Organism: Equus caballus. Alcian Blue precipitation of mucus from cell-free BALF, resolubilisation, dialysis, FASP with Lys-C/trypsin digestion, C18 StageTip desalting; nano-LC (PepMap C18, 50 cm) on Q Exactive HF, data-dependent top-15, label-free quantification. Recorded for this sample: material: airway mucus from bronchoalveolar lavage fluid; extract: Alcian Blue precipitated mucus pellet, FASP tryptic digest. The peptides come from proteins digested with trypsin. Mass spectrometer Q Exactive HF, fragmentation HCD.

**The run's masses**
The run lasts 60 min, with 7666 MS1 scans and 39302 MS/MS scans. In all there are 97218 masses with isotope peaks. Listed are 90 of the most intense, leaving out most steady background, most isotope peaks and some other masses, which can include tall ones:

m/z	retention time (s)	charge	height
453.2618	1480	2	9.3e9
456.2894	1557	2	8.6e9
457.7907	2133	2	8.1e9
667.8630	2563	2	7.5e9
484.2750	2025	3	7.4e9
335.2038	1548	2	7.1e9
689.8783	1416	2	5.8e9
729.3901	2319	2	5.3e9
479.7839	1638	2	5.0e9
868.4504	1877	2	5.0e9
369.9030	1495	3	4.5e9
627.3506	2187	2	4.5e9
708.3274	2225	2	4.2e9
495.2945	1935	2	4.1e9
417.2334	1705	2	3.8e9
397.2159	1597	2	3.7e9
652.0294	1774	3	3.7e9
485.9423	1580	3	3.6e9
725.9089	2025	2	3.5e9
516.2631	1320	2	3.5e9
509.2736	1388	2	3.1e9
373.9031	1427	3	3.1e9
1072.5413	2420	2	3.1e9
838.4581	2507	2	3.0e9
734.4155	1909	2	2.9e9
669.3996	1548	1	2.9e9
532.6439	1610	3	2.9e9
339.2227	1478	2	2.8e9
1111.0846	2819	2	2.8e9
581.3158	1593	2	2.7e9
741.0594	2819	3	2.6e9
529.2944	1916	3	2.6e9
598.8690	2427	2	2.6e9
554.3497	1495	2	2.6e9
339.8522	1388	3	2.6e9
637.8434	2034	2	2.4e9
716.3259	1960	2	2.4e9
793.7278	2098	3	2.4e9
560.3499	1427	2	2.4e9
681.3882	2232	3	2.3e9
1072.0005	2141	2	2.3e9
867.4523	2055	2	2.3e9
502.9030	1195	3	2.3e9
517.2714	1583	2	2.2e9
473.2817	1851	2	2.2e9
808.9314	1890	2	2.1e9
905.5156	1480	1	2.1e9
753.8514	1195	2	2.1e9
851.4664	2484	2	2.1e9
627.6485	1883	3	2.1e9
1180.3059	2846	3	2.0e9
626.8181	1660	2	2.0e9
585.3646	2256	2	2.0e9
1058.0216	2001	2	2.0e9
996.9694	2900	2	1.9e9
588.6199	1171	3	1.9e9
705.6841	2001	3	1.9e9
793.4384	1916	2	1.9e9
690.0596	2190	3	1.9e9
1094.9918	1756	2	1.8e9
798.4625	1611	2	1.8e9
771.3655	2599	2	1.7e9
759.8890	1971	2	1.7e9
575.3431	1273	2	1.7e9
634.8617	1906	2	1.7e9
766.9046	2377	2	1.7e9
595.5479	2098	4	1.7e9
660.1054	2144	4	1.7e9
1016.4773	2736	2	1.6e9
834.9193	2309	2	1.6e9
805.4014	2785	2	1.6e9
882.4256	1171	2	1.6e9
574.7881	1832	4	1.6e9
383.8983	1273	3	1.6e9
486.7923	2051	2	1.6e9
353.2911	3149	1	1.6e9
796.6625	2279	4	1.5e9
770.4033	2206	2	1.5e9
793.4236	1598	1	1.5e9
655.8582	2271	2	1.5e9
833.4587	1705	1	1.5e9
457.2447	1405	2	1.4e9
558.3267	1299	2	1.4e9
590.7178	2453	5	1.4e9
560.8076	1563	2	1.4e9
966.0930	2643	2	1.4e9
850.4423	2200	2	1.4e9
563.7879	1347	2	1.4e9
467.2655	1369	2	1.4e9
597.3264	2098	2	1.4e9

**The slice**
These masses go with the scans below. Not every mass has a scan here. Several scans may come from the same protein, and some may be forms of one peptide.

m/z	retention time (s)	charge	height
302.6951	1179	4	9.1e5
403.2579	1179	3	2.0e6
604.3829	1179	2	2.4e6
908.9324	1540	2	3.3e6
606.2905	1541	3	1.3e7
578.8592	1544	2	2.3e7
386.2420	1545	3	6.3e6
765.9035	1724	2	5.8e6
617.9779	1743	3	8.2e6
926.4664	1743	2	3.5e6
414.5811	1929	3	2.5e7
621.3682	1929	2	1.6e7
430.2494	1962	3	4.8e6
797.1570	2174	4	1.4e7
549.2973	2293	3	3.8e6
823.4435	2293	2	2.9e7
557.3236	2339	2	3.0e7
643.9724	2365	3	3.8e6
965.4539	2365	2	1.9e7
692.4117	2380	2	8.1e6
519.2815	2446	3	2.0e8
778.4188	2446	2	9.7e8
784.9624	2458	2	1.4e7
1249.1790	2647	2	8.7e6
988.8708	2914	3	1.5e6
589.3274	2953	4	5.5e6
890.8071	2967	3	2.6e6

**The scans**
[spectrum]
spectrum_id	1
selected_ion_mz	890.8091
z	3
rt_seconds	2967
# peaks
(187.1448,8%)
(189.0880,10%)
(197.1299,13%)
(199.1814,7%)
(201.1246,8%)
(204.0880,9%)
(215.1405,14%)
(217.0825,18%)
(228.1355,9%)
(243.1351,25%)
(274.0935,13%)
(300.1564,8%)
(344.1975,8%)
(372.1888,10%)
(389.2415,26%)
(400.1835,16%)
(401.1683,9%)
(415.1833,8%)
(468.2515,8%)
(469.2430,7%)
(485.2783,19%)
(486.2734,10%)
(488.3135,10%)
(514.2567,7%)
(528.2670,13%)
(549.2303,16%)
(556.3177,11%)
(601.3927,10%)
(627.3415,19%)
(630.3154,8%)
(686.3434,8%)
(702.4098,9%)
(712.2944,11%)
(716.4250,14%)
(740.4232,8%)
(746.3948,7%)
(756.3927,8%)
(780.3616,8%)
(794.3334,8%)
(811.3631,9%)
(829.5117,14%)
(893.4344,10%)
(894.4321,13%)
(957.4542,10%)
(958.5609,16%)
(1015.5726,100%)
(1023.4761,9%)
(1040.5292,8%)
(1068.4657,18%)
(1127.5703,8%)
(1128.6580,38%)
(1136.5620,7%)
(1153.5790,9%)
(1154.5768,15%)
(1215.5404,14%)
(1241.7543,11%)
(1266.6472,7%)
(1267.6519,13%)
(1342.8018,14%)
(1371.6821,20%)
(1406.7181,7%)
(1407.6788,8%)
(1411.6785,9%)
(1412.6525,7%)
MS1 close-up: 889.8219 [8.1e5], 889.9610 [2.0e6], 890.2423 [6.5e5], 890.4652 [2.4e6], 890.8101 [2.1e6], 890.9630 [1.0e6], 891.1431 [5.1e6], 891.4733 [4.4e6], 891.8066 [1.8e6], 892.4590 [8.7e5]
Fragment annotation:
| m/z | ion |
|---|---|
| 389.2415 | y3 |
| 488.3135 | y4 |
| 601.3927 | y5 |
| 716.4250 | y6 |
| 829.5117 | y7 |
| 958.5609 | y8 |
| 1015.5726 | y9 |
| 1128.6580 | y10 |
| 1241.7543 | y11 |
| 1342.8018 | y12 |
| 217.0825 | b2 |
| 549.2303 | b5 |
| 712.2944 | b6 |
| 811.3631 | b7 |
| 1068.4657 | b9 |
| 1215.5404 | b10 |
| 556.3177 | y10-NH3++ |
| 794.3334 | b7-NH3 |
| 1411.6785 | b12-H2O |
| 1412.6525 | b12-NH3 |
| 189.0880 | a2 |
| 187.1448 | internal LT-CO |
| 197.1299 | internal LT-H2O |
| 215.1405 | internal LT |
| 228.1355 | internal VQ |
| 243.1351 | internal EI |
| 300.1564 | internal LGE |
| 415.1833 | internal GEID |
Proposed peptide: SEFNAYVQEFLTLLGEIDLVLEK, near certain, 99%
From: Aldehyde dehydrogenase (ALDH3A2, A0A3Q2HBG5)

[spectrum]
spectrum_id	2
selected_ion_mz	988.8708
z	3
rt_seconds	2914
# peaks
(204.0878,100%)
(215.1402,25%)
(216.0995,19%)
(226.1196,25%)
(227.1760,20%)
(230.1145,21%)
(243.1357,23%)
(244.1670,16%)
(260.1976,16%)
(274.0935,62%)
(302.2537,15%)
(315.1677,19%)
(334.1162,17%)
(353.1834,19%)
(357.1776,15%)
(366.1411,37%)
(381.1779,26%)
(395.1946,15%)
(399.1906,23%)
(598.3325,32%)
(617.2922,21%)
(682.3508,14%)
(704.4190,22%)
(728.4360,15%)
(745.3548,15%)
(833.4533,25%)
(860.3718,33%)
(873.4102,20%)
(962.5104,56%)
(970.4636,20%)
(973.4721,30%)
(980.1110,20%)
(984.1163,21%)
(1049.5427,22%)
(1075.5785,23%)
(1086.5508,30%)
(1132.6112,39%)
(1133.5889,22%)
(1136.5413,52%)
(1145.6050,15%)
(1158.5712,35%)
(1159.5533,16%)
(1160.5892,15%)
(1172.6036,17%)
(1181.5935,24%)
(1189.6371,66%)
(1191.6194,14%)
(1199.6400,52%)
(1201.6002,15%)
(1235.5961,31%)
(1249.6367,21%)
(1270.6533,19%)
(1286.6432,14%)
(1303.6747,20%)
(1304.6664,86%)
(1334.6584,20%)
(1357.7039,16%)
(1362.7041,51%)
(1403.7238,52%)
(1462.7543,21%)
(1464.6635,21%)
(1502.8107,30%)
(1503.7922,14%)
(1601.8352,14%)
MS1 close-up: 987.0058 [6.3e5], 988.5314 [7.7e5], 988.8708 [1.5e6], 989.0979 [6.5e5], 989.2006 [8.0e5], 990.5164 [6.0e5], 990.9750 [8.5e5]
Fragment annotation:
| m/z | ion |
|---|---|
| 260.1976 | y2 |
| 704.4190 | y6 |
| 833.4533 | y7 |
| 962.5104 | y8 |
| 1075.5785 | y9 |
| 1132.6112 | y10 |
| 1189.6371 | y11 |
| 1304.6664 | y12 |
| 1403.7238 | y13 |
| 1502.8107 | y14 |
| 1601.8352 | y15 |
| 227.1760 | b2 |
| 728.4360 | b6 |
| 1086.5508 | b9 |
| 1199.6400 | b10 |
| 1362.7041 | b11 |
| 1172.6036 | y11-NH3 |
| 1286.6432 | y12-H2O |
| 598.3325 | b5-NH3 |
| 357.1776 | internal LDQ |
| 617.2922 | internal PQYLD |
| 745.3548 | internal PQYLDQ |
Proposed peptide: LLPQYLDQDLYVVVN(deam)GGIEETTELLK isolated at M+1, very likely, 90%
From: Aldehyde dehydrogenase (ALDH3A2, A0A3Q2HBG5)

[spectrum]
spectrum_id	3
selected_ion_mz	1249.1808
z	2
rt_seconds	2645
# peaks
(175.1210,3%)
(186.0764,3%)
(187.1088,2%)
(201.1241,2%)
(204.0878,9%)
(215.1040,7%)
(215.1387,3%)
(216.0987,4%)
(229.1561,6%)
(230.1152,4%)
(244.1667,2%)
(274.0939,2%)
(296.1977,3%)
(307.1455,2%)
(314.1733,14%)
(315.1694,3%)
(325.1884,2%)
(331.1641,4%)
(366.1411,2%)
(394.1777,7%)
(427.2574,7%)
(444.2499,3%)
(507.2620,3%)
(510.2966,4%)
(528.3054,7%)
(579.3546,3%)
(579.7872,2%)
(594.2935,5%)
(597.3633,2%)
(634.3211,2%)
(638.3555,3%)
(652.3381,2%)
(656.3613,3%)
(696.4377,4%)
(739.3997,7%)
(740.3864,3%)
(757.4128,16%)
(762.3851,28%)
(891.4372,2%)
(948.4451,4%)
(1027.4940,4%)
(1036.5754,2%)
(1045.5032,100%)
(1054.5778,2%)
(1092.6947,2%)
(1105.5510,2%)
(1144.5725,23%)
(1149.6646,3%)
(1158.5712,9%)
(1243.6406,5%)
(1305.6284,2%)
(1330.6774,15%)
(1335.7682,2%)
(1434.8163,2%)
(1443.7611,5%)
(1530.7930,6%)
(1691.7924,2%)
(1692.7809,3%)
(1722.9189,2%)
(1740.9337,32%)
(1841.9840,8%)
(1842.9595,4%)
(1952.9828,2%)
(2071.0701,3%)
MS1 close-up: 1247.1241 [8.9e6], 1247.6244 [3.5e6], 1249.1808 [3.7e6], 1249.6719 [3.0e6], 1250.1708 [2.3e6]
Fragment annotation:
| m/z | ion |
|---|---|
| 307.1455 | y2 |
| 394.1777 | y3 |
| 507.2620 | y4 |
| 594.2935 | y5 |
| 762.3851 | y7 |
| 891.4372 | y8 |
| 948.4451 | y9 |
| 1045.5032 | y10 |
| 1144.5725 | y11 |
| 1243.6406 | y12 |
| 1330.6774 | y13 |
| 1443.7611 | y14 |
| 1530.7930 | y15 |
| 1740.9337 | y17 |
| 1841.9840 | y18 |
| 2071.0701 | y20 |
| 215.1040 | b2 |
| 314.1733 | b3 |
| 427.2574 | b4 |
| 528.3054 | b5 |
| 656.3613 | b6 |
| 757.4128 | b7 |
| 1054.5778 | b10 |
| 1027.4940 | y10-H2O |
| 1722.9189 | y17-H2O |
| 510.2966 | b5-H2O |
| 638.3555 | b6-H2O |
| 739.3997 | b7-H2O |
| 740.3864 | b7-NH3 |
| 1036.5754 | b10-H2O |
| 1149.6646 | b11-H2O |
| 1335.7682 | b13-H2O |
| 1434.8163 | b14-H2O |
| 187.1088 | a2 |
| 201.1241 | internal LS |
| 215.1387 | internal LT |
| 230.1152 | internal TQ |
| 296.1977 | internal VVP |
| 331.1641 | internal TQT |
| 444.2499 | internal LTQT |
| 597.3633 | internal PLSLSV |
Proposed peptide: DVVLTQTPLSLSVVPGEPASISC(cam)K, very likely, 90%
From: a variant or close relative of Ig-like domain-containing protein (F7DBG6)

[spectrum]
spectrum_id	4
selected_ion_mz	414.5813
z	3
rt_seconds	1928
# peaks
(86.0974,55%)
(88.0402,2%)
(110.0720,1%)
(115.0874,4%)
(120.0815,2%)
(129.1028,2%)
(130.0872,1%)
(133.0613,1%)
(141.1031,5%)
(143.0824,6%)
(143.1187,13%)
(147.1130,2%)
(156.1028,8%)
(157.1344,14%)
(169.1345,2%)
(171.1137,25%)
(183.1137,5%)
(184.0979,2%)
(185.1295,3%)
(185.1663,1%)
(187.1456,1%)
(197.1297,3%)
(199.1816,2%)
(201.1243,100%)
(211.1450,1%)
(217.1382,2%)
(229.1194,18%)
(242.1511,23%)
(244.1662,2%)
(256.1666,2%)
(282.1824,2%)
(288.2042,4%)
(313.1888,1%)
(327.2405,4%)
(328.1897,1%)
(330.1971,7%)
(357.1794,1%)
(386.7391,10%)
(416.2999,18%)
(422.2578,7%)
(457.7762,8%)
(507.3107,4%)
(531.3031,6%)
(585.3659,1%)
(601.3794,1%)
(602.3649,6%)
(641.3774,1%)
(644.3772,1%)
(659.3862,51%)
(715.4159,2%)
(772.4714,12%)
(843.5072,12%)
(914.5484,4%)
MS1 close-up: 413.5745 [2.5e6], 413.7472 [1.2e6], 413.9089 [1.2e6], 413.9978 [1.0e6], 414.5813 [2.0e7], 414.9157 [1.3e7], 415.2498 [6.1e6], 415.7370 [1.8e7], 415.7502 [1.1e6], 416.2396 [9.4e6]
Fragment annotation:
| m/z | ion |
|---|---|
| 147.1130 | y1 |
| 416.2999 | y3 |
| 602.3649 | y5 |
| 659.3862 | y6 |
| 330.1971 | y6++ |
| 772.4714 | y7 |
| 386.7391 | y7++ |
| 843.5072 | y8 |
| 422.2578 | y8++ |
| 914.5484 | y9 |
| 457.7762 | y9++ |
| 507.3107 | y10++ |
| 229.1194 | b2 |
| 328.1897 | b3 |
| 129.1028 | y1-H2O |
| 130.0872 | y1-NH3 |
| 641.3774 | y6-H2O |
| 88.0402 | a1 |
| 201.1243 | a2 |
| 115.0874 | internal AA-CO |
| 143.0824 | internal AA |
| 143.1187 | internal VA-CO |
| 157.1344 | internal AI-CO |
| 171.1137 | internal VA |
| 185.1295 | internal AI |
| 242.1511 | internal VAA |
| 256.1666 | internal AAI |
| 313.1888 | internal AAIG |
| 357.1794 | internal IGAD |
| 86.0974 | Imm-L/I |
Proposed peptide: DIVAAIGADLRK, near certain, 99%
From: Aldehyde dehydrogenase (ALDH3A2, A0A3Q2HBG5)

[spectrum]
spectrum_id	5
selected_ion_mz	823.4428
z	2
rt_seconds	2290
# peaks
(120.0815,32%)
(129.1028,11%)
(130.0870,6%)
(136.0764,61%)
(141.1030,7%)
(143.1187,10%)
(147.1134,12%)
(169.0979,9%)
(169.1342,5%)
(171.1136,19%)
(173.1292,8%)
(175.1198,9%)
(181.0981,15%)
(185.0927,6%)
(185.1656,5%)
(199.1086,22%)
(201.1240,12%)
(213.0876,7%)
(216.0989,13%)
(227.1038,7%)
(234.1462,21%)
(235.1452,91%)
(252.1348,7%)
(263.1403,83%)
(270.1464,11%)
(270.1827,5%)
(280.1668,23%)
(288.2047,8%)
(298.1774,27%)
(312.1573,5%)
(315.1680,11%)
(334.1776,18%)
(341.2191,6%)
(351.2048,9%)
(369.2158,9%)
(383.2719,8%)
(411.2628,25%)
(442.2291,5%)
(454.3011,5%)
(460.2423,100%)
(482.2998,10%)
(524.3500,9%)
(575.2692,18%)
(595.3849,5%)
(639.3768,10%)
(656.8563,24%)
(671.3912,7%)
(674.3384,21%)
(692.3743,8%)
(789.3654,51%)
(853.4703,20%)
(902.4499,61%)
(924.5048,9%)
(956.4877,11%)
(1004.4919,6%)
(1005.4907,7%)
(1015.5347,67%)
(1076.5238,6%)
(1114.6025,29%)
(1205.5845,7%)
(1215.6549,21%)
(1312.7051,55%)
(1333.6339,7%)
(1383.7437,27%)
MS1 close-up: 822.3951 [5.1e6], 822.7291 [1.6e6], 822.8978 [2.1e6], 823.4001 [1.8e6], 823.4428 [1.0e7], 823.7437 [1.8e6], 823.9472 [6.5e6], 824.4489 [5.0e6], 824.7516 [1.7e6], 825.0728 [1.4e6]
Fragment annotation:
| m/z | ion |
|---|---|
| 147.1134 | y1 |
| 234.1462 | y2 |
| 460.2423 | y4 |
| 575.2692 | y5 |
| 674.3384 | y6 |
| 789.3654 | y7 |
| 902.4499 | y8 |
| 1015.5347 | y9 |
| 1114.6025 | y10 |
| 1215.6549 | y11 |
| 1312.7051 | y12 |
| 656.8563 | y12++ |
| 1383.7437 | y13 |
| 692.3743 | y13++ |
| 263.1403 | b2 |
| 334.1776 | b3 |
| 129.1028 | y1-H2O |
| 130.0870 | y1-NH3 |
| 442.2291 | y4-H2O |
| 235.1452 | a2 |
| 141.1030 | internal AP-CO |
| 143.1187 | internal VA-CO |
| 169.0979 | internal AP |
| 171.1136 | internal VA |
| 173.1292 | internal TV-CO |
| 181.0981 | internal PT-H2O |
| 185.0927 | internal DP-CO |
| 199.1086 | internal PT |
| 201.1240 | internal TV |
| 213.0876 | internal DP |
| 227.1038 | internal PE |
| 252.1348 | internal APT-H2O |
| 270.1464 | internal APT |
| 280.1668 | internal PTV-H2O |
| 298.1774 | internal PTV |
| 312.1573 | internal VDP |
| 369.2158 | internal VAPT |
| 411.2628 | internal PTVL |
| 524.3500 | internal PTVLI |
| 639.3768 | internal PTVLID |
| 136.0764 | Imm-Y |
Proposed peptide: YVAPTVLIDVDPESK, near certain, 99%
From: Aldehyde dehydrogenase (ALDH3A2, A0A3Q2HBG5)

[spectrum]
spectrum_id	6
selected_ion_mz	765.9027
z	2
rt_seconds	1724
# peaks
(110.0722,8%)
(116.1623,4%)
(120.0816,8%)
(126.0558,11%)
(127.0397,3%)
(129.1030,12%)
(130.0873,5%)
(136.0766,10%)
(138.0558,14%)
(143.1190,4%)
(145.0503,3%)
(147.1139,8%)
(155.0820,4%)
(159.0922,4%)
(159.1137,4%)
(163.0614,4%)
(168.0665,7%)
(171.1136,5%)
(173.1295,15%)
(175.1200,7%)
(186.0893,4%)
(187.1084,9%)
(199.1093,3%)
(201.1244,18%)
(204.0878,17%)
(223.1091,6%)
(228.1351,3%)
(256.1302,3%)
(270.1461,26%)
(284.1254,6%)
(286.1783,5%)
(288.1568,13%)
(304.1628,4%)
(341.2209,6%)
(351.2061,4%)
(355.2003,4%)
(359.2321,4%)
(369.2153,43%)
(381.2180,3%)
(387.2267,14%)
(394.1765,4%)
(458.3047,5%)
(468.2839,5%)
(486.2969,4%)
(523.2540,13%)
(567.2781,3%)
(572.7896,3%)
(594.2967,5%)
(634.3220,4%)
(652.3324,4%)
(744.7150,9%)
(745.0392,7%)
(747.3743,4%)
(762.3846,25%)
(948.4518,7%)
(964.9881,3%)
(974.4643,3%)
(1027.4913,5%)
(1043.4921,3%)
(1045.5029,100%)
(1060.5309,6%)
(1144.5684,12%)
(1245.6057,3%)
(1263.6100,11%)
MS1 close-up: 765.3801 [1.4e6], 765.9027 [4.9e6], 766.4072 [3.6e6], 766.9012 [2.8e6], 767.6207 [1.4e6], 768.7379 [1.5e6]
Against scan 3, the neutral mass is about 966.56 Da lighter. Shared peaks include scan 3's y3, y5, y7, y9, y10 and y11.
Fragment annotation:
| m/z | ion |
|---|---|
| 147.1139 | y1 |
| 394.1765 | y3 |
| 594.2967 | y5 |
| 762.3846 | y7 |
| 948.4518 | y9 |
| 1045.5029 | y10 |
| 523.2540 | y10++ |
| 1144.5684 | y11 |
| 572.7896 | y11++ |
| 201.1244 | b2 |
| 288.1568 | b3 |
| 387.2267 | b4 |
| 486.2969 | b5 |
| 129.1030 | y1-H2O |
| 130.0873 | y1-NH3 |
| 1027.4913 | y10-H2O |
| 270.1461 | b3-H2O |
| 369.2153 | b4-H2O |
| 468.2839 | b5-H2O |
| 173.1295 | a2 |
| 359.2321 | a4 |
| 155.0820 | internal PG |
| 159.1137 | internal SV-CO |
| 187.1084 | internal SV |
| 256.1302 | internal PAS |
| 284.1254 | internal PGE |
| 286.1783 | internal SVV |
Proposed peptide: SLSVVPGEPASISC(cam)K, near certain, 99%
From: Ig-like domain-containing protein (F7DBG6)

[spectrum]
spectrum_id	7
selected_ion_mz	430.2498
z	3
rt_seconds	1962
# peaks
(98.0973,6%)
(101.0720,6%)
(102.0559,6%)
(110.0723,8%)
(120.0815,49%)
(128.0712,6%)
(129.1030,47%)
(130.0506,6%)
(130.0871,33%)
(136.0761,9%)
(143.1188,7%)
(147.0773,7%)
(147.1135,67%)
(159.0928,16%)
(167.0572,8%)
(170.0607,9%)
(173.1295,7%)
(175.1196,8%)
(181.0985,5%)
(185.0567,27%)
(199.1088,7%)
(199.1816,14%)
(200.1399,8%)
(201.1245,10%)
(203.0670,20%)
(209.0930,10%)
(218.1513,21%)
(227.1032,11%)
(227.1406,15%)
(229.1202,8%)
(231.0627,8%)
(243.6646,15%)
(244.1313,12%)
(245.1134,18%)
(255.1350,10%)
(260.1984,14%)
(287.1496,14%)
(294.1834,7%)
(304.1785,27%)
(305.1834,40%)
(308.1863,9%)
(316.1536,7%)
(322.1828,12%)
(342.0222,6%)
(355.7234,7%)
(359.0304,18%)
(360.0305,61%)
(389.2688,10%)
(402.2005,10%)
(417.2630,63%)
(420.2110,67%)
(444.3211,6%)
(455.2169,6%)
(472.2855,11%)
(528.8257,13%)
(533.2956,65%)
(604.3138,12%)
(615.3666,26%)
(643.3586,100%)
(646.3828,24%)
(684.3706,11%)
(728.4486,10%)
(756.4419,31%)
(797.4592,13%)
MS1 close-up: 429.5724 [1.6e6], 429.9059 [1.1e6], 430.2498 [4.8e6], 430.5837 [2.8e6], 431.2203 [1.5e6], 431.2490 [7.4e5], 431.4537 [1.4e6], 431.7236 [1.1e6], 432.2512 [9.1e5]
Fragment annotation:
| m/z | ion |
|---|---|
| 147.1135 | y1 |
| 218.1513 | y2 |
| 305.1834 | y3 |
| 420.2110 | y4 |
| 533.2956 | y5 |
| 646.3828 | y6 |
| 304.1785 | b2 |
| 417.2630 | b3 |
| 643.3586 | b5 |
| 322.1828 | b5++ |
| 756.4419 | b6 |
| 129.1030 | y1-H2O |
| 130.0871 | y1-NH3 |
| 200.1399 | y2-H2O |
| 201.1245 | y2-NH3 |
| 402.2005 | y4-H2O |
| 287.1496 | b2-NH3 |
| 389.2688 | a3 |
| 615.3666 | a5 |
| 728.4486 | a6 |
| 185.0567 | internal DS-H2O |
| 199.1088 | internal PE-CO |
| 203.0670 | internal DS |
| 209.0930 | internal PE-H2O |
| 227.1032 | internal PE |
| 229.1202 | internal LD |
| 316.1536 | internal LDS |
| 102.0559 | Imm-E |
| 120.0815 | Imm-F |
Proposed peptide: FRLPELLDSAK, near certain, 99%
From: N-acylglucosamine 2-epimerase (RENBP, F7B0V7)

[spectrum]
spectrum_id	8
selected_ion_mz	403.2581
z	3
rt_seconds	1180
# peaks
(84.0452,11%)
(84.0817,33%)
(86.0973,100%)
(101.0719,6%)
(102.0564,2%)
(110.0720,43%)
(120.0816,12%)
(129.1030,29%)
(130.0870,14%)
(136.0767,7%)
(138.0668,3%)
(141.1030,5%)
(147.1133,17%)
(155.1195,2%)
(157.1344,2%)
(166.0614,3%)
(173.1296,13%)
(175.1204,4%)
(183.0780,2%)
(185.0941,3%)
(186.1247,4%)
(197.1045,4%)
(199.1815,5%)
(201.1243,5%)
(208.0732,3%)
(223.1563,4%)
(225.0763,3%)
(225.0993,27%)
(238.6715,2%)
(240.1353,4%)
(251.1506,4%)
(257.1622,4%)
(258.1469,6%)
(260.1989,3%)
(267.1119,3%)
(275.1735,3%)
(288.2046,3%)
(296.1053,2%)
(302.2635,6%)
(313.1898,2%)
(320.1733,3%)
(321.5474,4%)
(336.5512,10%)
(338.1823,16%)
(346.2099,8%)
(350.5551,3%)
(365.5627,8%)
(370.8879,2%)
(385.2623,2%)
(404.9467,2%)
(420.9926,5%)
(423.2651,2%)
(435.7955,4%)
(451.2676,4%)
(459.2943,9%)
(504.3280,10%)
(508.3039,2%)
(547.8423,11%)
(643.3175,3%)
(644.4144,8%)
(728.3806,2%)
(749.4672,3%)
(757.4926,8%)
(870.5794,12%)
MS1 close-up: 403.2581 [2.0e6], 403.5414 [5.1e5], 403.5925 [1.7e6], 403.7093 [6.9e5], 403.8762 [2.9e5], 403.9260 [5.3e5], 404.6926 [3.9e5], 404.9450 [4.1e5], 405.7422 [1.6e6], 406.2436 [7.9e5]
Fragment annotation:
| m/z | ion |
|---|---|
| 147.1133 | y1 |
| 275.1735 | y2 |
| 346.2099 | y3 |
| 459.2943 | y4 |
| 644.4144 | y5 |
| 757.4926 | y6 |
| 870.5794 | y7 |
| 435.7955 | y7++ |
| 504.3280 | y8++ |
| 336.5512 | y8+++ |
| 547.8423 | y9++ |
| 365.5627 | y9+++ |
| 201.1243 | b2 |
| 338.1823 | b3 |
| 451.2676 | b4 |
| 749.4672 | b6 |
| 129.1030 | y1-H2O |
| 130.0870 | y1-NH3 |
| 257.1622 | y2-H2O |
| 258.1469 | y2-NH3 |
| 320.1733 | b3-H2O |
| 423.2651 | b7-NH3++ |
| 173.1296 | a2 |
| 197.1045 | internal SH-CO |
| 223.1563 | internal HL-CO |
| 225.0993 | internal SH |
| 251.1506 | internal HL |
| 313.1898 | internal LAQ |
| 84.0452 | Imm-Q-NH3 |
| 84.0817 | Imm-K-NH3 |
| 86.0973 | Imm-L/I |
| 101.0719 | Imm-Q |
| 110.0720 | Imm-H |
Proposed peptide: LSHLIK(cam)LAQK, very likely, 90%
From: Vitamin D-binding protein (GC, F6T0P6)

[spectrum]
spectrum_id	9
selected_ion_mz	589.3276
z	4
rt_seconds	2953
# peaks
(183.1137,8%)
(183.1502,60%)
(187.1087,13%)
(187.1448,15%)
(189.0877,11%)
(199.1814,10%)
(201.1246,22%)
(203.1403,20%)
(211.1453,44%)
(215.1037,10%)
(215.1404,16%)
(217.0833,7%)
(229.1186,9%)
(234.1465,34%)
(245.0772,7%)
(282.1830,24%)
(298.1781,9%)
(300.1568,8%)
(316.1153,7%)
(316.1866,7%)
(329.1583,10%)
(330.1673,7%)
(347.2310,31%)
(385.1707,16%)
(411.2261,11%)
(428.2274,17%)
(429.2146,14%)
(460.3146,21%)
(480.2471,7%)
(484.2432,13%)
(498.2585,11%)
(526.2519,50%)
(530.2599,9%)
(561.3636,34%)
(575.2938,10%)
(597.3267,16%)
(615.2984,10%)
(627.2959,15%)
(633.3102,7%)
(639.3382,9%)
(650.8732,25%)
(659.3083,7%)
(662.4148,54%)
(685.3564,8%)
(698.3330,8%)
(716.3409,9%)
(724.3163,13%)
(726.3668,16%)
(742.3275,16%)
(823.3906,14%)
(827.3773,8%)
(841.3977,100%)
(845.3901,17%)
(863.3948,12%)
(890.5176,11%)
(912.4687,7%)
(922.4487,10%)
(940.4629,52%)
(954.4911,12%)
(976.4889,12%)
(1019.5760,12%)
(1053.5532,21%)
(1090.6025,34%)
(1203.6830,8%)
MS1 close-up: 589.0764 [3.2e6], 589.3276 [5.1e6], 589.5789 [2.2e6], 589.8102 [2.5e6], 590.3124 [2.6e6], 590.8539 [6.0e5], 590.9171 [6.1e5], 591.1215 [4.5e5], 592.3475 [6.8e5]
Fragment annotation:
| m/z | ion |
|---|---|
| 234.1465 | y2 |
| 347.2310 | y3 |
| 460.3146 | y4 |
| 561.3636 | y5 |
| 662.4148 | y6 |
| 890.5176 | y8 |
| 1019.5760 | y9 |
| 1090.6025 | y10 |
| 1203.6830 | y11 |
| 650.8732 | y12++ |
| 298.1781 | b3 |
| 484.2432 | b5 |
| 597.3267 | b6 |
| 726.3668 | b7 |
| 841.3977 | b8 |
| 940.4629 | b9 |
| 1053.5532 | b10 |
| 823.3906 | b8-H2O |
| 922.4487 | b9-H2O |
| 912.4687 | a9 |
| 183.1137 | internal LS-H2O |
| 183.1502 | internal LP-CO |
| 187.1087 | internal DV-CO |
| 187.1448 | internal IT-CO |
| 201.1246 | internal LS |
| 211.1453 | internal LP |
| 215.1037 | internal DV |
| 215.1404 | internal IT |
| 217.0833 | internal ED-CO |
| 229.1186 | internal DL |
| 245.0772 | internal ED |
| 282.1830 | internal PLA |
| 300.1568 | internal ADL |
| 316.1153 | internal AED |
| 316.1866 | internal ITT |
| 330.1673 | internal DIT |
| 385.1707 | internal PTAD |
| 411.2261 | internal PLAE |
| 498.2585 | internal PTADL |
| 526.2519 | internal PLAED |
| 639.3382 | internal PLAEDI |
Proposed peptide: VPTADLEDVLPLAEDITTILSK isolated at M+1, near certain, 98%
From: Vitamin D-binding protein (GC, F6T0P6)

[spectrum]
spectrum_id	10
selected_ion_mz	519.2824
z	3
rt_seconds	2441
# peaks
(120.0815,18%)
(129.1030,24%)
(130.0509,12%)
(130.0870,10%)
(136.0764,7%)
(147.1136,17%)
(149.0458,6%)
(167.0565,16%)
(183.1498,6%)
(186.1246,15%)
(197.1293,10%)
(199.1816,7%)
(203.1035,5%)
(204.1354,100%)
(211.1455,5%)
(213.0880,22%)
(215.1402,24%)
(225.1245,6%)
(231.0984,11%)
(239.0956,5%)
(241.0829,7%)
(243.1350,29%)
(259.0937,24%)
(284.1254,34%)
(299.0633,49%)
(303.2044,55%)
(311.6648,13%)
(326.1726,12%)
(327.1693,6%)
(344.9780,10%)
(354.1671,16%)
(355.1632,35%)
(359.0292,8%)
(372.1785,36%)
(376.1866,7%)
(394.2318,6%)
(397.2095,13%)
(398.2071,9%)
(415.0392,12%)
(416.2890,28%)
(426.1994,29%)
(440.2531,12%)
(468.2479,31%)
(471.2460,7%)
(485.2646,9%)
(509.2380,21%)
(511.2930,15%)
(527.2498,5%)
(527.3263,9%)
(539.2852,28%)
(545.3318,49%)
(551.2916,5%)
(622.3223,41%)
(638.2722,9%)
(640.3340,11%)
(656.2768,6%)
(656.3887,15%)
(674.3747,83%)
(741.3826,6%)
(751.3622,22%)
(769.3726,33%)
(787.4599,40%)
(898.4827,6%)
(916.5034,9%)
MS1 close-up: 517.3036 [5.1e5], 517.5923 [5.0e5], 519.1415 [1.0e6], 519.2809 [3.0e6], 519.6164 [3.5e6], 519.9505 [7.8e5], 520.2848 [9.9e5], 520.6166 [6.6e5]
Fragment annotation:
| m/z | ion |
|---|---|
| 147.1136 | y1 |
| 204.1354 | y2 |
| 303.2044 | y3 |
| 416.2890 | y4 |
| 545.3318 | y5 |
| 674.3747 | y6 |
| 787.4599 | y7 |
| 394.2318 | y7++ |
| 916.5034 | y8 |
| 211.1455 | b2 |
| 326.1726 | b3 |
| 397.2095 | b4 |
| 468.2479 | b5 |
| 539.2852 | b6 |
| 640.3340 | b7 |
| 769.3726 | b8 |
| 129.1030 | y1-H2O |
| 130.0870 | y1-NH3 |
| 186.1246 | y2-H2O |
| 527.3263 | y5-H2O |
| 622.3223 | b7-H2O |
| 751.3622 | b8-H2O |
| 183.1498 | a2 |
| 440.2531 | a5 |
| 511.2930 | a6 |
| 741.3826 | a8 |
| 203.1035 | internal TE-CO |
| 213.0880 | internal PD |
| 215.1402 | internal EL-CO |
| 225.1245 | internal EL-H2O |
| 231.0984 | internal TE |
| 241.0829 | internal EE-H2O |
| 243.1350 | internal EL |
| 259.0937 | internal EE |
| 284.1254 | internal PDA |
| 354.1671 | internal ELE-H2O |
| 355.1632 | internal PDAA |
| 372.1785 | internal ELE |
| 426.1994 | internal PDAAA |
| 471.2460 | internal EELV |
| 485.2646 | internal LEEL |
| 527.2498 | internal PDAAAT |
Proposed peptide: LPDAAATELEELVGK, near certain, 98%
From: Vitamin D-binding protein (GC, F6T0P6)

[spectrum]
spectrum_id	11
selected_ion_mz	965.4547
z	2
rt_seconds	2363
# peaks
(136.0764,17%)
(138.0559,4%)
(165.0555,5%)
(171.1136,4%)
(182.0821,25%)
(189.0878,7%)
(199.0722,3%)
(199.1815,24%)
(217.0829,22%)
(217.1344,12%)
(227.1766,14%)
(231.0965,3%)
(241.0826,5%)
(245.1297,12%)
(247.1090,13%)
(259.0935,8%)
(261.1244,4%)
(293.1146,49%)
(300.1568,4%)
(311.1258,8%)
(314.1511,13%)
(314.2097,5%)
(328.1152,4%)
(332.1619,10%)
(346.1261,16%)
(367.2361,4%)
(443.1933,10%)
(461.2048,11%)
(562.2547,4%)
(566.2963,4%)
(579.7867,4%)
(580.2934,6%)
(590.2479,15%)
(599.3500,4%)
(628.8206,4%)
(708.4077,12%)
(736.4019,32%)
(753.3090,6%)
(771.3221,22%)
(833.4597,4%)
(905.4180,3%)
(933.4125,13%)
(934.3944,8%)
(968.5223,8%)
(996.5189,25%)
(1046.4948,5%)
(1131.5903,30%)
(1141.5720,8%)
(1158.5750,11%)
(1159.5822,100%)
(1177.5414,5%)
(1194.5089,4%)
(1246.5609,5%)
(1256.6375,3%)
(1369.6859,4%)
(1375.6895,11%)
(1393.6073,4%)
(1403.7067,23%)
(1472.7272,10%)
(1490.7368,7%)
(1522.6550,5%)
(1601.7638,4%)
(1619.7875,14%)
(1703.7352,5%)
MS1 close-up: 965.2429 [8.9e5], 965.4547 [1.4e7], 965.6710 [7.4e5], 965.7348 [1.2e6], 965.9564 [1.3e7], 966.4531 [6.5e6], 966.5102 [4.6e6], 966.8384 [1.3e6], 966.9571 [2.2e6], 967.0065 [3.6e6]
Fragment annotation:
| m/z | ion |
|---|---|
| 182.0821 | y1 |
| 311.1258 | y2 |
| 771.3221 | y6 |
| 934.3944 | y7 |
| 1194.5089 | y9 |
| 1703.7352 | y14 |
| 227.1766 | b2 |
| 314.2097 | b3 |
| 599.3500 | b6 |
| 736.4019 | b7 |
| 833.4597 | b8 |
| 996.5189 | b9 |
| 1159.5822 | b10 |
| 580.2934 | b10++ |
| 1256.6375 | b11 |
| 628.8206 | b11++ |
| 1403.7067 | b12 |
| 1490.7368 | b13 |
| 1619.7875 | b14 |
| 293.1146 | y2-H2O |
| 753.3090 | y6-H2O |
| 367.2361 | b4-H2O |
| 1141.5720 | b10-H2O |
| 1472.7272 | b13-H2O |
| 1601.7638 | b14-H2O |
| 199.1815 | a2 |
| 708.4077 | a7 |
| 968.5223 | a9 |
| 1131.5903 | a10 |
| 171.1136 | internal AV |
| 189.0878 | internal SE-CO |
| 199.0722 | internal SE-H2O |
| 217.0829 | internal SE |
| 217.1344 | internal PF-CO |
| 231.0965 | internal EE-CO |
| 241.0826 | internal EE-H2O |
| 245.1297 | internal PF |
| 259.0935 | internal EE |
| 261.1244 | internal PY |
| 314.1511 | internal PFS-H2O |
| 328.1152 | internal SEE-H2O |
| 332.1619 | internal PFS |
| 346.1261 | internal SEE |
| 461.2048 | internal PFSE |
| 590.2479 | internal PFSEE |
| 136.0764 | Imm-Y |
Proposed peptide: LLSAVDHPYYPFSEEY, near certain, 99%
From: NADP-dependent oxidoreductase domain-containing protein (A0A3Q2LH84)

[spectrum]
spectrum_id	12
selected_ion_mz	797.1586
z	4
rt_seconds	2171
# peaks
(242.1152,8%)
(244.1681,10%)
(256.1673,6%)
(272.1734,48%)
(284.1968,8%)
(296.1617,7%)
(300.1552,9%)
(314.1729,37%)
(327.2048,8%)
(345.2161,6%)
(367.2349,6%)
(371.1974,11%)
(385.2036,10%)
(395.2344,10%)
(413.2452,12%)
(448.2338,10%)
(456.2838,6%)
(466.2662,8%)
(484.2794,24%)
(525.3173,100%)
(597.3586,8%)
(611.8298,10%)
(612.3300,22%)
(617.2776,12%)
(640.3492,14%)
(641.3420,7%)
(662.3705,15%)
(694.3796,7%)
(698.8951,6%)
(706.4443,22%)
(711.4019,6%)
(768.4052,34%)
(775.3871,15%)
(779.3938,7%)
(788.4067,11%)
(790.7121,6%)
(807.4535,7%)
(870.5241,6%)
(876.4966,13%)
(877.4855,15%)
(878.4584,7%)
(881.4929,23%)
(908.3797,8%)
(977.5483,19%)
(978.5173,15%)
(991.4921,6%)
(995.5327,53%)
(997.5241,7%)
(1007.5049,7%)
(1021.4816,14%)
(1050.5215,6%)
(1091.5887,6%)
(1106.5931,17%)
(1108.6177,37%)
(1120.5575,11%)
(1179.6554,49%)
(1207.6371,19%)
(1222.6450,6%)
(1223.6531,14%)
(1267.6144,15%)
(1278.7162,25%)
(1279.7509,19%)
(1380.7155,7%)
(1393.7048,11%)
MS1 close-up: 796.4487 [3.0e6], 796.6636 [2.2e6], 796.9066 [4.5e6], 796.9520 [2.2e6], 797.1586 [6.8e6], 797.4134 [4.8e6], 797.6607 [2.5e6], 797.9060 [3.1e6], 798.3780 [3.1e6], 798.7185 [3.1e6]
Fragment annotation: none
Proposed peptide: unidentified

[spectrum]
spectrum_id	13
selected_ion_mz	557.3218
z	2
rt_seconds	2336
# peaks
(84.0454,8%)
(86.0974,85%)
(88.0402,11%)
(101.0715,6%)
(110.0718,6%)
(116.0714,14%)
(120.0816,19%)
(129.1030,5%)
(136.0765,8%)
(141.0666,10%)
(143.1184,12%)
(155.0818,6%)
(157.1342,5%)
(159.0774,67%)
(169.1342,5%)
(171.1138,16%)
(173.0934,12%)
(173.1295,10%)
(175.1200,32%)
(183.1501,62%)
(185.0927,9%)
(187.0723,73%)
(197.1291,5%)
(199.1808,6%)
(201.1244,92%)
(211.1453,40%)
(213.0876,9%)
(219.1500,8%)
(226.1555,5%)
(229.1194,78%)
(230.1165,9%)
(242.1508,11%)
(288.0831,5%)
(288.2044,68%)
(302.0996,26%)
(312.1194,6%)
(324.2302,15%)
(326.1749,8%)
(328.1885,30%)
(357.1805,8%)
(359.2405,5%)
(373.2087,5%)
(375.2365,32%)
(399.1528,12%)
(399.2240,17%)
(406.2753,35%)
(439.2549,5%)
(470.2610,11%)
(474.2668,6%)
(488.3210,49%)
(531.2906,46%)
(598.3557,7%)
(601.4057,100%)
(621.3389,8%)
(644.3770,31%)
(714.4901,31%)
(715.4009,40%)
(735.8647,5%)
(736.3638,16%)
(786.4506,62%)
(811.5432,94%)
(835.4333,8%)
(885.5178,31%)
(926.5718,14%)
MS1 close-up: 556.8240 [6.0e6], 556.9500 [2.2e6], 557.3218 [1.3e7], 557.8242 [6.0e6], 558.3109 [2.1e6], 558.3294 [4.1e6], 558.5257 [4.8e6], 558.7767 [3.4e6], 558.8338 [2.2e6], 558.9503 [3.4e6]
Compared with scan 4, this peptide measures about 128.09 Da lighter. Recurring here: that scan's b2 and b3. Moved by the same mass: that scan's y3 to 288.2044 (y2 here), y5 to 474.2668 (y4 here), y6 to 531.2906 (y5 here), y7 to 644.3770 (y6 here), y9 to 786.4506 (y8 here).
Fragment annotation:
| m/z | ion |
|---|---|
| 175.1200 | y1 |
| 288.2044 | y2 |
| 474.2668 | y4 |
| 531.2906 | y5 |
| 644.3770 | y6 |
| 786.4506 | y8 |
| 885.5178 | y9 |
| 229.1194 | b2 |
| 328.1885 | b3 |
| 399.2240 | b4 |
| 470.2610 | b5 |
| 88.0402 | a1 |
| 201.1244 | a2 |
| 143.1184 | internal VA-CO |
| 159.0774 | internal AD-CO |
| 171.1138 | internal VA |
| 187.0723 | internal AD |
| 242.1508 | internal VAA |
| 357.1805 | internal IGAD |
| 86.0974 | Imm-L/I |
Proposed peptide: DIVAAIGADLR, near certain, 99%
From: Aldehyde dehydrogenase (ALDH3A2, A0A3Q2HBG5)

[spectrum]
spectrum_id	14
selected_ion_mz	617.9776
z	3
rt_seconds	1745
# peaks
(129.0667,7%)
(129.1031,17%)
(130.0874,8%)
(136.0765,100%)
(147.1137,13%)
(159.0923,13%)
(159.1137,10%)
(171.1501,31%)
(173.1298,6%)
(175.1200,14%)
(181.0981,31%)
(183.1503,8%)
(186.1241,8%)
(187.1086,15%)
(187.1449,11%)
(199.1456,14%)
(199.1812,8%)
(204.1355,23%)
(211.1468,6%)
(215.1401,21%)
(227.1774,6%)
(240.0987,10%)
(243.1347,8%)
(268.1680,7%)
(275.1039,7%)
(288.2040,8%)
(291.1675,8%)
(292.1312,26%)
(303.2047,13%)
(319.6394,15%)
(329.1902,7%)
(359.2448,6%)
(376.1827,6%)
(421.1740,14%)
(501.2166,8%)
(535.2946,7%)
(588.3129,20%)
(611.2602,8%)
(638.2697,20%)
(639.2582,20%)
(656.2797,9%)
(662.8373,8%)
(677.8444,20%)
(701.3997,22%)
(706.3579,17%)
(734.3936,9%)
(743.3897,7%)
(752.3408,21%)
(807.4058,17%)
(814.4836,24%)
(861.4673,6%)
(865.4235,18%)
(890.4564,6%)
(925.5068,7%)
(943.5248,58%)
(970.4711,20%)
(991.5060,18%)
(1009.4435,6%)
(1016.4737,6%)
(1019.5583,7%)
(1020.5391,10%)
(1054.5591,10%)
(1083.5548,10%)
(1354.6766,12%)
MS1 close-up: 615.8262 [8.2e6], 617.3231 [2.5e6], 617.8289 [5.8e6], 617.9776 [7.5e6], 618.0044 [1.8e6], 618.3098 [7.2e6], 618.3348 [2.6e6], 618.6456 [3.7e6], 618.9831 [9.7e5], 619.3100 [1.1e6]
Fragment annotation:
| m/z | ion |
|---|---|
| 147.1137 | y1 |
| 204.1355 | y2 |
| 303.2047 | y3 |
| 535.2946 | y5 |
| 706.3579 | y7 |
| 807.4058 | y8 |
| 970.4711 | y9 |
| 1083.5548 | y10 |
| 656.2797 | b5 |
| 129.1031 | y1-H2O |
| 130.0874 | y1-NH3 |
| 186.1241 | y2-H2O |
| 187.1086 | y2-NH3 |
| 240.0987 | b2-NH3 |
| 501.2166 | b4-H2O |
| 638.2697 | b5-H2O |
| 639.2582 | b5-NH3 |
| 319.6394 | b5-H2O++ |
| 752.3408 | b6-NH3 |
| 376.1827 | b6-H2O++ |
| 865.4235 | b7-NH3 |
| 136.0765 | Imm-Y |
Proposed peptide: QQFDHILYTGNTMVGK, near certain, 99%
From: Aldehyde dehydrogenase (ALDH3A2, A0A3Q2HBG5)

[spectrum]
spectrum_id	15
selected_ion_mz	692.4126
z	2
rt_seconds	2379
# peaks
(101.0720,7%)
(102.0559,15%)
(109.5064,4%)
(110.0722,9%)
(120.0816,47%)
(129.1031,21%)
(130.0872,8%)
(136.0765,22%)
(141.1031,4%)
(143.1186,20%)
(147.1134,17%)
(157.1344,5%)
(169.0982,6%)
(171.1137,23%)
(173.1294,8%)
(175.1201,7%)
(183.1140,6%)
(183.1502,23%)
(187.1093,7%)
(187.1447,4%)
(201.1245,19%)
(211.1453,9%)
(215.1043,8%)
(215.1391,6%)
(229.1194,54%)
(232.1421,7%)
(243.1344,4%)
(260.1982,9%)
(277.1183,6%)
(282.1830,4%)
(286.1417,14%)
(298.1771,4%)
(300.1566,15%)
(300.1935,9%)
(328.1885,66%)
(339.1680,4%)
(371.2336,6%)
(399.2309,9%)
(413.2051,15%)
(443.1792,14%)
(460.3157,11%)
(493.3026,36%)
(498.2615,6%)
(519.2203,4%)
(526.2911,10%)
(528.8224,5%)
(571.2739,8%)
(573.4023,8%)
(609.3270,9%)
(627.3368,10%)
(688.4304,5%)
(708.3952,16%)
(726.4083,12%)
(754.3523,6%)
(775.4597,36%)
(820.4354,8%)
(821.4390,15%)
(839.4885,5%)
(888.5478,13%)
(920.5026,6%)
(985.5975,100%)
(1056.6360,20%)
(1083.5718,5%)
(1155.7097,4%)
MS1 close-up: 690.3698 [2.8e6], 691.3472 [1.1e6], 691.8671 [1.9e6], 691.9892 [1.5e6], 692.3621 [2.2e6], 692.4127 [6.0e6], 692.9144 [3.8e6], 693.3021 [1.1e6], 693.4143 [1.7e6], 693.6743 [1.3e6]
Fragment annotation:
| m/z | ion |
|---|---|
| 147.1134 | y1 |
| 260.1982 | y2 |
| 460.3157 | y4 |
| 573.4023 | y5 |
| 688.4304 | y6 |
| 775.4597 | y7 |
| 888.5478 | y8 |
| 985.5975 | y9 |
| 493.3026 | y9++ |
| 1056.6360 | y10 |
| 528.8224 | y10++ |
| 1155.7097 | y11 |
| 229.1194 | b2 |
| 328.1885 | b3 |
| 129.1031 | y1-H2O |
| 130.0872 | y1-NH3 |
| 201.1245 | a2 |
| 300.1935 | a3 |
| 141.1031 | internal AP-CO |
| 143.1186 | internal VA-CO |
| 169.0982 | internal AP |
| 171.1137 | internal VA |
| 183.1502 | internal PI-CO |
| 187.1093 | internal DV-CO |
| 187.1447 | internal IT-CO |
| 211.1453 | internal PI |
| 215.1043 | internal DV |
| 215.1391 | internal IT |
| 282.1830 | internal API |
| 286.1417 | internal DVA |
| 298.1771 | internal PIS |
| 413.2051 | internal PISD |
| 526.2911 | internal PISDI |
| 627.3368 | internal PISDIT |
Proposed peptide: LDVAPISDITVIK, near certain, 99%
From: Electron transfer flavoprotein subunit alpha (ETFA, A0A5F5PT04)

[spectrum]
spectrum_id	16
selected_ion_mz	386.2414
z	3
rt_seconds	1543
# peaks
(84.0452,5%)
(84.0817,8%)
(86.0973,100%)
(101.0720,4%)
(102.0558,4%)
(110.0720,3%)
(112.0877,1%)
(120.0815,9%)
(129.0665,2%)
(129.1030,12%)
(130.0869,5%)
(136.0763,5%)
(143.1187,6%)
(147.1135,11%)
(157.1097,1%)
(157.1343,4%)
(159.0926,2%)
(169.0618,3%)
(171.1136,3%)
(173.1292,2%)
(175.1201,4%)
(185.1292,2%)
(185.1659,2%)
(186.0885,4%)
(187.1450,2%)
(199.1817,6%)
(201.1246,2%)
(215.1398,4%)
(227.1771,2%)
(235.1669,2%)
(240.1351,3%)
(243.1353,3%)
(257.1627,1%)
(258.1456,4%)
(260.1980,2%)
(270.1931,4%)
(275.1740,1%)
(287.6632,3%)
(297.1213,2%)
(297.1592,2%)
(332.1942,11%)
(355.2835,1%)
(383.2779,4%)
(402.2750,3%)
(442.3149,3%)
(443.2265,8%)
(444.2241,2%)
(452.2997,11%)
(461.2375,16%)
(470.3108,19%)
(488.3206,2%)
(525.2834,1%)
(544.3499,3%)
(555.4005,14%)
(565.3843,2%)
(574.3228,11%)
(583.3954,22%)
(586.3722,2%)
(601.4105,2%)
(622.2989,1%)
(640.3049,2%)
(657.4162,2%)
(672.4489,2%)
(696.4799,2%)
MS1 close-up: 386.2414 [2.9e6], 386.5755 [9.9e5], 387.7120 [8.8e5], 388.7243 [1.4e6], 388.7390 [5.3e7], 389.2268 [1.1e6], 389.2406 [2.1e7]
Fragment annotation:
| m/z | ion |
|---|---|
| 147.1135 | y1 |
| 275.1740 | y2 |
| 332.1942 | y3 |
| 461.2375 | y4 |
| 574.3228 | y5 |
| 287.6632 | y5++ |
| 270.1931 | b2 |
| 383.2779 | b3 |
| 470.3108 | b4 |
| 583.3954 | b5 |
| 696.4799 | b6 |
| 129.1030 | y1-H2O |
| 130.0869 | y1-NH3 |
| 257.1627 | y2-H2O |
| 258.1456 | y2-NH3 |
| 443.2265 | y4-H2O |
| 452.2997 | b4-H2O |
| 565.3843 | b5-H2O |
| 355.2835 | a3 |
| 442.3149 | a4 |
| 555.4005 | a5 |
| 173.1292 | internal LS-CO |
| 186.0885 | internal GQ |
| 199.1817 | internal IL-CO |
| 201.1246 | internal LS |
| 215.1398 | internal LE-CO |
| 227.1771 | internal IL |
| 243.1353 | internal LE |
| 84.0452 | Imm-E-H2O |
| 84.0817 | Imm-K-NH3 |
| 86.0973 | Imm-L/I |
| 101.0720 | Imm-Q |
| 102.0558 | Imm-E |
| 112.0877 | Imm-R-NH3 |
Proposed peptide: RILSLLEGQK, near certain, 99%
From: Aldehyde dehydrogenase (ALDH3A2, A0A3Q2HBG5)

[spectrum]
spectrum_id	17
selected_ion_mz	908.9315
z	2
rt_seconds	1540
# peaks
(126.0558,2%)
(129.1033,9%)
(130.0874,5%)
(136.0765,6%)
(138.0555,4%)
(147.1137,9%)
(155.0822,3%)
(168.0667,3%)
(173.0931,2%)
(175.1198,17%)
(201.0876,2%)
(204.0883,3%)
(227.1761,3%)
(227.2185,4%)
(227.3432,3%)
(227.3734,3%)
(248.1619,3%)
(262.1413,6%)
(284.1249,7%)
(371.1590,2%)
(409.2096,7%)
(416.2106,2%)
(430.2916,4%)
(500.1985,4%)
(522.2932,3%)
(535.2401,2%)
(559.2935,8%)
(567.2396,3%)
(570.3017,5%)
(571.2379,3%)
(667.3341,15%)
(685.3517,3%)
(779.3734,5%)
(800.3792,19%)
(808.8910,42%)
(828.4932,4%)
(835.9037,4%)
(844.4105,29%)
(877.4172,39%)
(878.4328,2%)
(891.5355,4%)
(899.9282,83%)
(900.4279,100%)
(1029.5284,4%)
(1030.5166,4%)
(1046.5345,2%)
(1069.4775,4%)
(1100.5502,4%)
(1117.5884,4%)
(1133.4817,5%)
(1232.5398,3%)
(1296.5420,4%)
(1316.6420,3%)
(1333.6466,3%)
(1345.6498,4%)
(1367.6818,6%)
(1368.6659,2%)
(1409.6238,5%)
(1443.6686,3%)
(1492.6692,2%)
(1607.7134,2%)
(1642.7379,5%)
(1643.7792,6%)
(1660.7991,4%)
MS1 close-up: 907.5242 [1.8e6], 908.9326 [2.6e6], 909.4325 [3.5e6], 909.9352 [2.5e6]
Fragment annotation:
| m/z | ion |
|---|---|
| 175.1198 | y1 |
| 430.2916 | y3 |
| 1046.5345 | y9 |
| 1117.5884 | y10 |
| 559.2935 | y10++ |
| 1333.6466 | y12 |
| 667.3341 | y12++ |
| 808.8910 | y15++ |
| 844.4105 | y16++ |
| 201.0876 | b2 |
| 571.2379 | b6 |
| 1642.7379 | b16 |
| 1029.5284 | y9-NH3 |
| 1100.5502 | y10-NH3 |
| 1316.6420 | y12-NH3 |
| 800.3792 | y15-NH3++ |
| 835.9037 | y16-NH3++ |
| 173.0931 | a2 |
| 899.9282 | precursor-H2O++ |
| 900.4279 | precursor-NH3++ |
| 155.0822 | internal PG |
| 284.1249 | internal PGE |
| 371.1590 | internal PGES |
| 500.1985 | internal PGESE |
Proposed peptide: EAPGESEAGGLMEEVRR, near certain, 99%
From: Dickkopf-related protein 3 (DKK3, F6WE78)

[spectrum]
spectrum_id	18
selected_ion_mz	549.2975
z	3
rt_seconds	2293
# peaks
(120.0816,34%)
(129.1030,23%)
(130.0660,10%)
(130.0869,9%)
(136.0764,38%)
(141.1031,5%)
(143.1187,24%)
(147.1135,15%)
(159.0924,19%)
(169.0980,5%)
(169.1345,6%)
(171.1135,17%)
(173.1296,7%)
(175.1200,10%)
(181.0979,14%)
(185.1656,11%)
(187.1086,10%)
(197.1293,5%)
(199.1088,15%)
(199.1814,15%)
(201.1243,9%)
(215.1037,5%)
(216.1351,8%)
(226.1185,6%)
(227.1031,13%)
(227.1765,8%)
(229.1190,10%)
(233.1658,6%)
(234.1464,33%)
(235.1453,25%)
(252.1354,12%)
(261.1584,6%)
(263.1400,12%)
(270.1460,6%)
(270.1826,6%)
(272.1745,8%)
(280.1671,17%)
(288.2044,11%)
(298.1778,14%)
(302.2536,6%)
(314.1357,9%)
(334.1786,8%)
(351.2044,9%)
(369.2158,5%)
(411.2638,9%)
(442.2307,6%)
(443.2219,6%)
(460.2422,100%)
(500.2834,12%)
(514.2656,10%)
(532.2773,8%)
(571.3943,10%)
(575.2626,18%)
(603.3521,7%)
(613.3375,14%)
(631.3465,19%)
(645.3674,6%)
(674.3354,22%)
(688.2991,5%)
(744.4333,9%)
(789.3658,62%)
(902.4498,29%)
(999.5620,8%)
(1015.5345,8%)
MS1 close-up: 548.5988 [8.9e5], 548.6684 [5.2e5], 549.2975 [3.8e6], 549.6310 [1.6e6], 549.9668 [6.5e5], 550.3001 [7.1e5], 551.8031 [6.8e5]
Same neutral mass as scan 5, at another charge and at about the same time. The peaks in common include scan 5's b3, y1, y2, y4, y6, y7, y8 and y9.
Fragment annotation:
| m/z | ion |
|---|---|
| 147.1135 | y1 |
| 234.1464 | y2 |
| 460.2422 | y4 |
| 674.3354 | y6 |
| 789.3658 | y7 |
| 902.4498 | y8 |
| 1015.5345 | y9 |
| 263.1400 | b2 |
| 334.1786 | b3 |
| 532.2773 | b5 |
| 631.3465 | b6 |
| 744.4333 | b7 |
| 129.1030 | y1-H2O |
| 130.0869 | y1-NH3 |
| 216.1351 | y2-H2O |
| 442.2307 | y4-H2O |
| 514.2656 | b5-H2O |
| 613.3375 | b6-H2O |
| 235.1453 | a2 |
| 603.3521 | a6 |
| 141.1031 | internal AP-CO |
| 143.1187 | internal VA-CO |
| 169.0980 | internal AP |
| 171.1135 | internal VA |
| 173.1296 | internal TV-CO |
| 181.0979 | internal PT-H2O |
| 187.1086 | internal DV-CO |
| 199.1088 | internal PT |
| 199.1814 | internal LI-CO |
| 201.1243 | internal TV |
| 215.1037 | internal DV |
| 227.1031 | internal PE |
| 227.1765 | internal LI |
| 229.1190 | internal ID |
| 252.1354 | internal APT-H2O |
| 270.1460 | internal APT |
| 280.1671 | internal PTV-H2O |
| 298.1778 | internal PTV |
| 314.1357 | internal PES |
| 369.2158 | internal VAPT |
| 411.2638 | internal PTVL |
| 136.0764 | Imm-Y |
Proposed peptide: YVAPTVLIDVDPESK, near certain, 99%
From: Aldehyde dehydrogenase (ALDH3A2, A0A3Q2HBG5)

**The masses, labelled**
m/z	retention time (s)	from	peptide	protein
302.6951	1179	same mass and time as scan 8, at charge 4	LSHLIK(cam)LAQK	Vitamin D-binding protein (F6T0P6)
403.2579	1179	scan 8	LSHLIK(cam)LAQK	Vitamin D-binding protein (F6T0P6)
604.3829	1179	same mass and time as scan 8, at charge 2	LSHLIK(cam)LAQK	Vitamin D-binding protein (F6T0P6)
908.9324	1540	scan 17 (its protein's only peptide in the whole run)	EAPGESEAGGLMEEVRR	DKK3 (rests on one peptide)
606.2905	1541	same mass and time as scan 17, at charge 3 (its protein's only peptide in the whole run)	EAPGESEAGGLMEEVRR	DKK3 (rests on one peptide)
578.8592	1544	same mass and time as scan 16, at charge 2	RILSLLEGQK	ALDH3A2
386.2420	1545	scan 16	RILSLLEGQK	ALDH3A2
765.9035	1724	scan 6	SLSVVPGEPASISC(cam)K	Ig-like domain-containing protein (F7DBG6)
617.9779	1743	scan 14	QQFDHILYTGNTMVGK	ALDH3A2
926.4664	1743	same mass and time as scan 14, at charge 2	QQFDHILYTGNTMVGK	ALDH3A2
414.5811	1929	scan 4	DIVAAIGADLRK	ALDH3A2
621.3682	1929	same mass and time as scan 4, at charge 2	DIVAAIGADLRK	ALDH3A2
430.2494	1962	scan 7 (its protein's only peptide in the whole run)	FRLPELLDSAK	RENBP (rests on one peptide)
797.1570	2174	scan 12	unlabelled	-
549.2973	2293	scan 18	YVAPTVLIDVDPESK	ALDH3A2
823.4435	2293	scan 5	YVAPTVLIDVDPESK	ALDH3A2
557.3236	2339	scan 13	DIVAAIGADLR	ALDH3A2
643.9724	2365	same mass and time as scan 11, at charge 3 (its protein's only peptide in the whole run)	LLSAVDHPYYPFSEEY	NADP-dependent oxidoreductase domain-containing protein (A0A3Q2LH84) (rests on one peptide)
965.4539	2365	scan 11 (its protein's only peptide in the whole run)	LLSAVDHPYYPFSEEY	NADP-dependent oxidoreductase domain-containing protein (A0A3Q2LH84) (rests on one peptide)
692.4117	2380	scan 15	LDVAPISDITVIK	ETFA
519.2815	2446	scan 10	LPDAAATELEELVGK	Vitamin D-binding protein (F6T0P6)
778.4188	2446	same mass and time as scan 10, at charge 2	LPDAAATELEELVGK	Vitamin D-binding protein (F6T0P6)
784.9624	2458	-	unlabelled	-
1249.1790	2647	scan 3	DVVLTQTPLSLSVVPGEPASISC(cam)K	a variant or close relative of Ig-like domain-containing protein (F7DBG6)
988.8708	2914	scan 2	LLPQYLDQDLYVVVN(deam)GGIEETTELLK isolated at M+1	ALDH3A2
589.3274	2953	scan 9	VPTADLEDVLPLAEDITTILSK isolated at M+1	Vitamin D-binding protein (F6T0P6)
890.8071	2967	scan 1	SEFNAYVQEFLTLLGEIDLVLEK	ALDH3A2

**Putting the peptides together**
- Scans 1, 2, 4, 5, 13, 14, 16 and 18: 7 peptides of Aldehyde dehydrogenase (ALDH3A2, A0A3Q2HBG5). These scans cover residues 40-74, 150-191, 290-299 and 312-326 of its 524 residues.
- Scans 3 and 6: 2 peptides of Ig-like domain-containing protein (F7DBG6) or of its close relatives.
- Scans 8, 9 and 10: 3 peptides of Vitamin D-binding protein (GC, F6T0P6). These scans cover residues 247-278 and 444-458 of its 488 residues.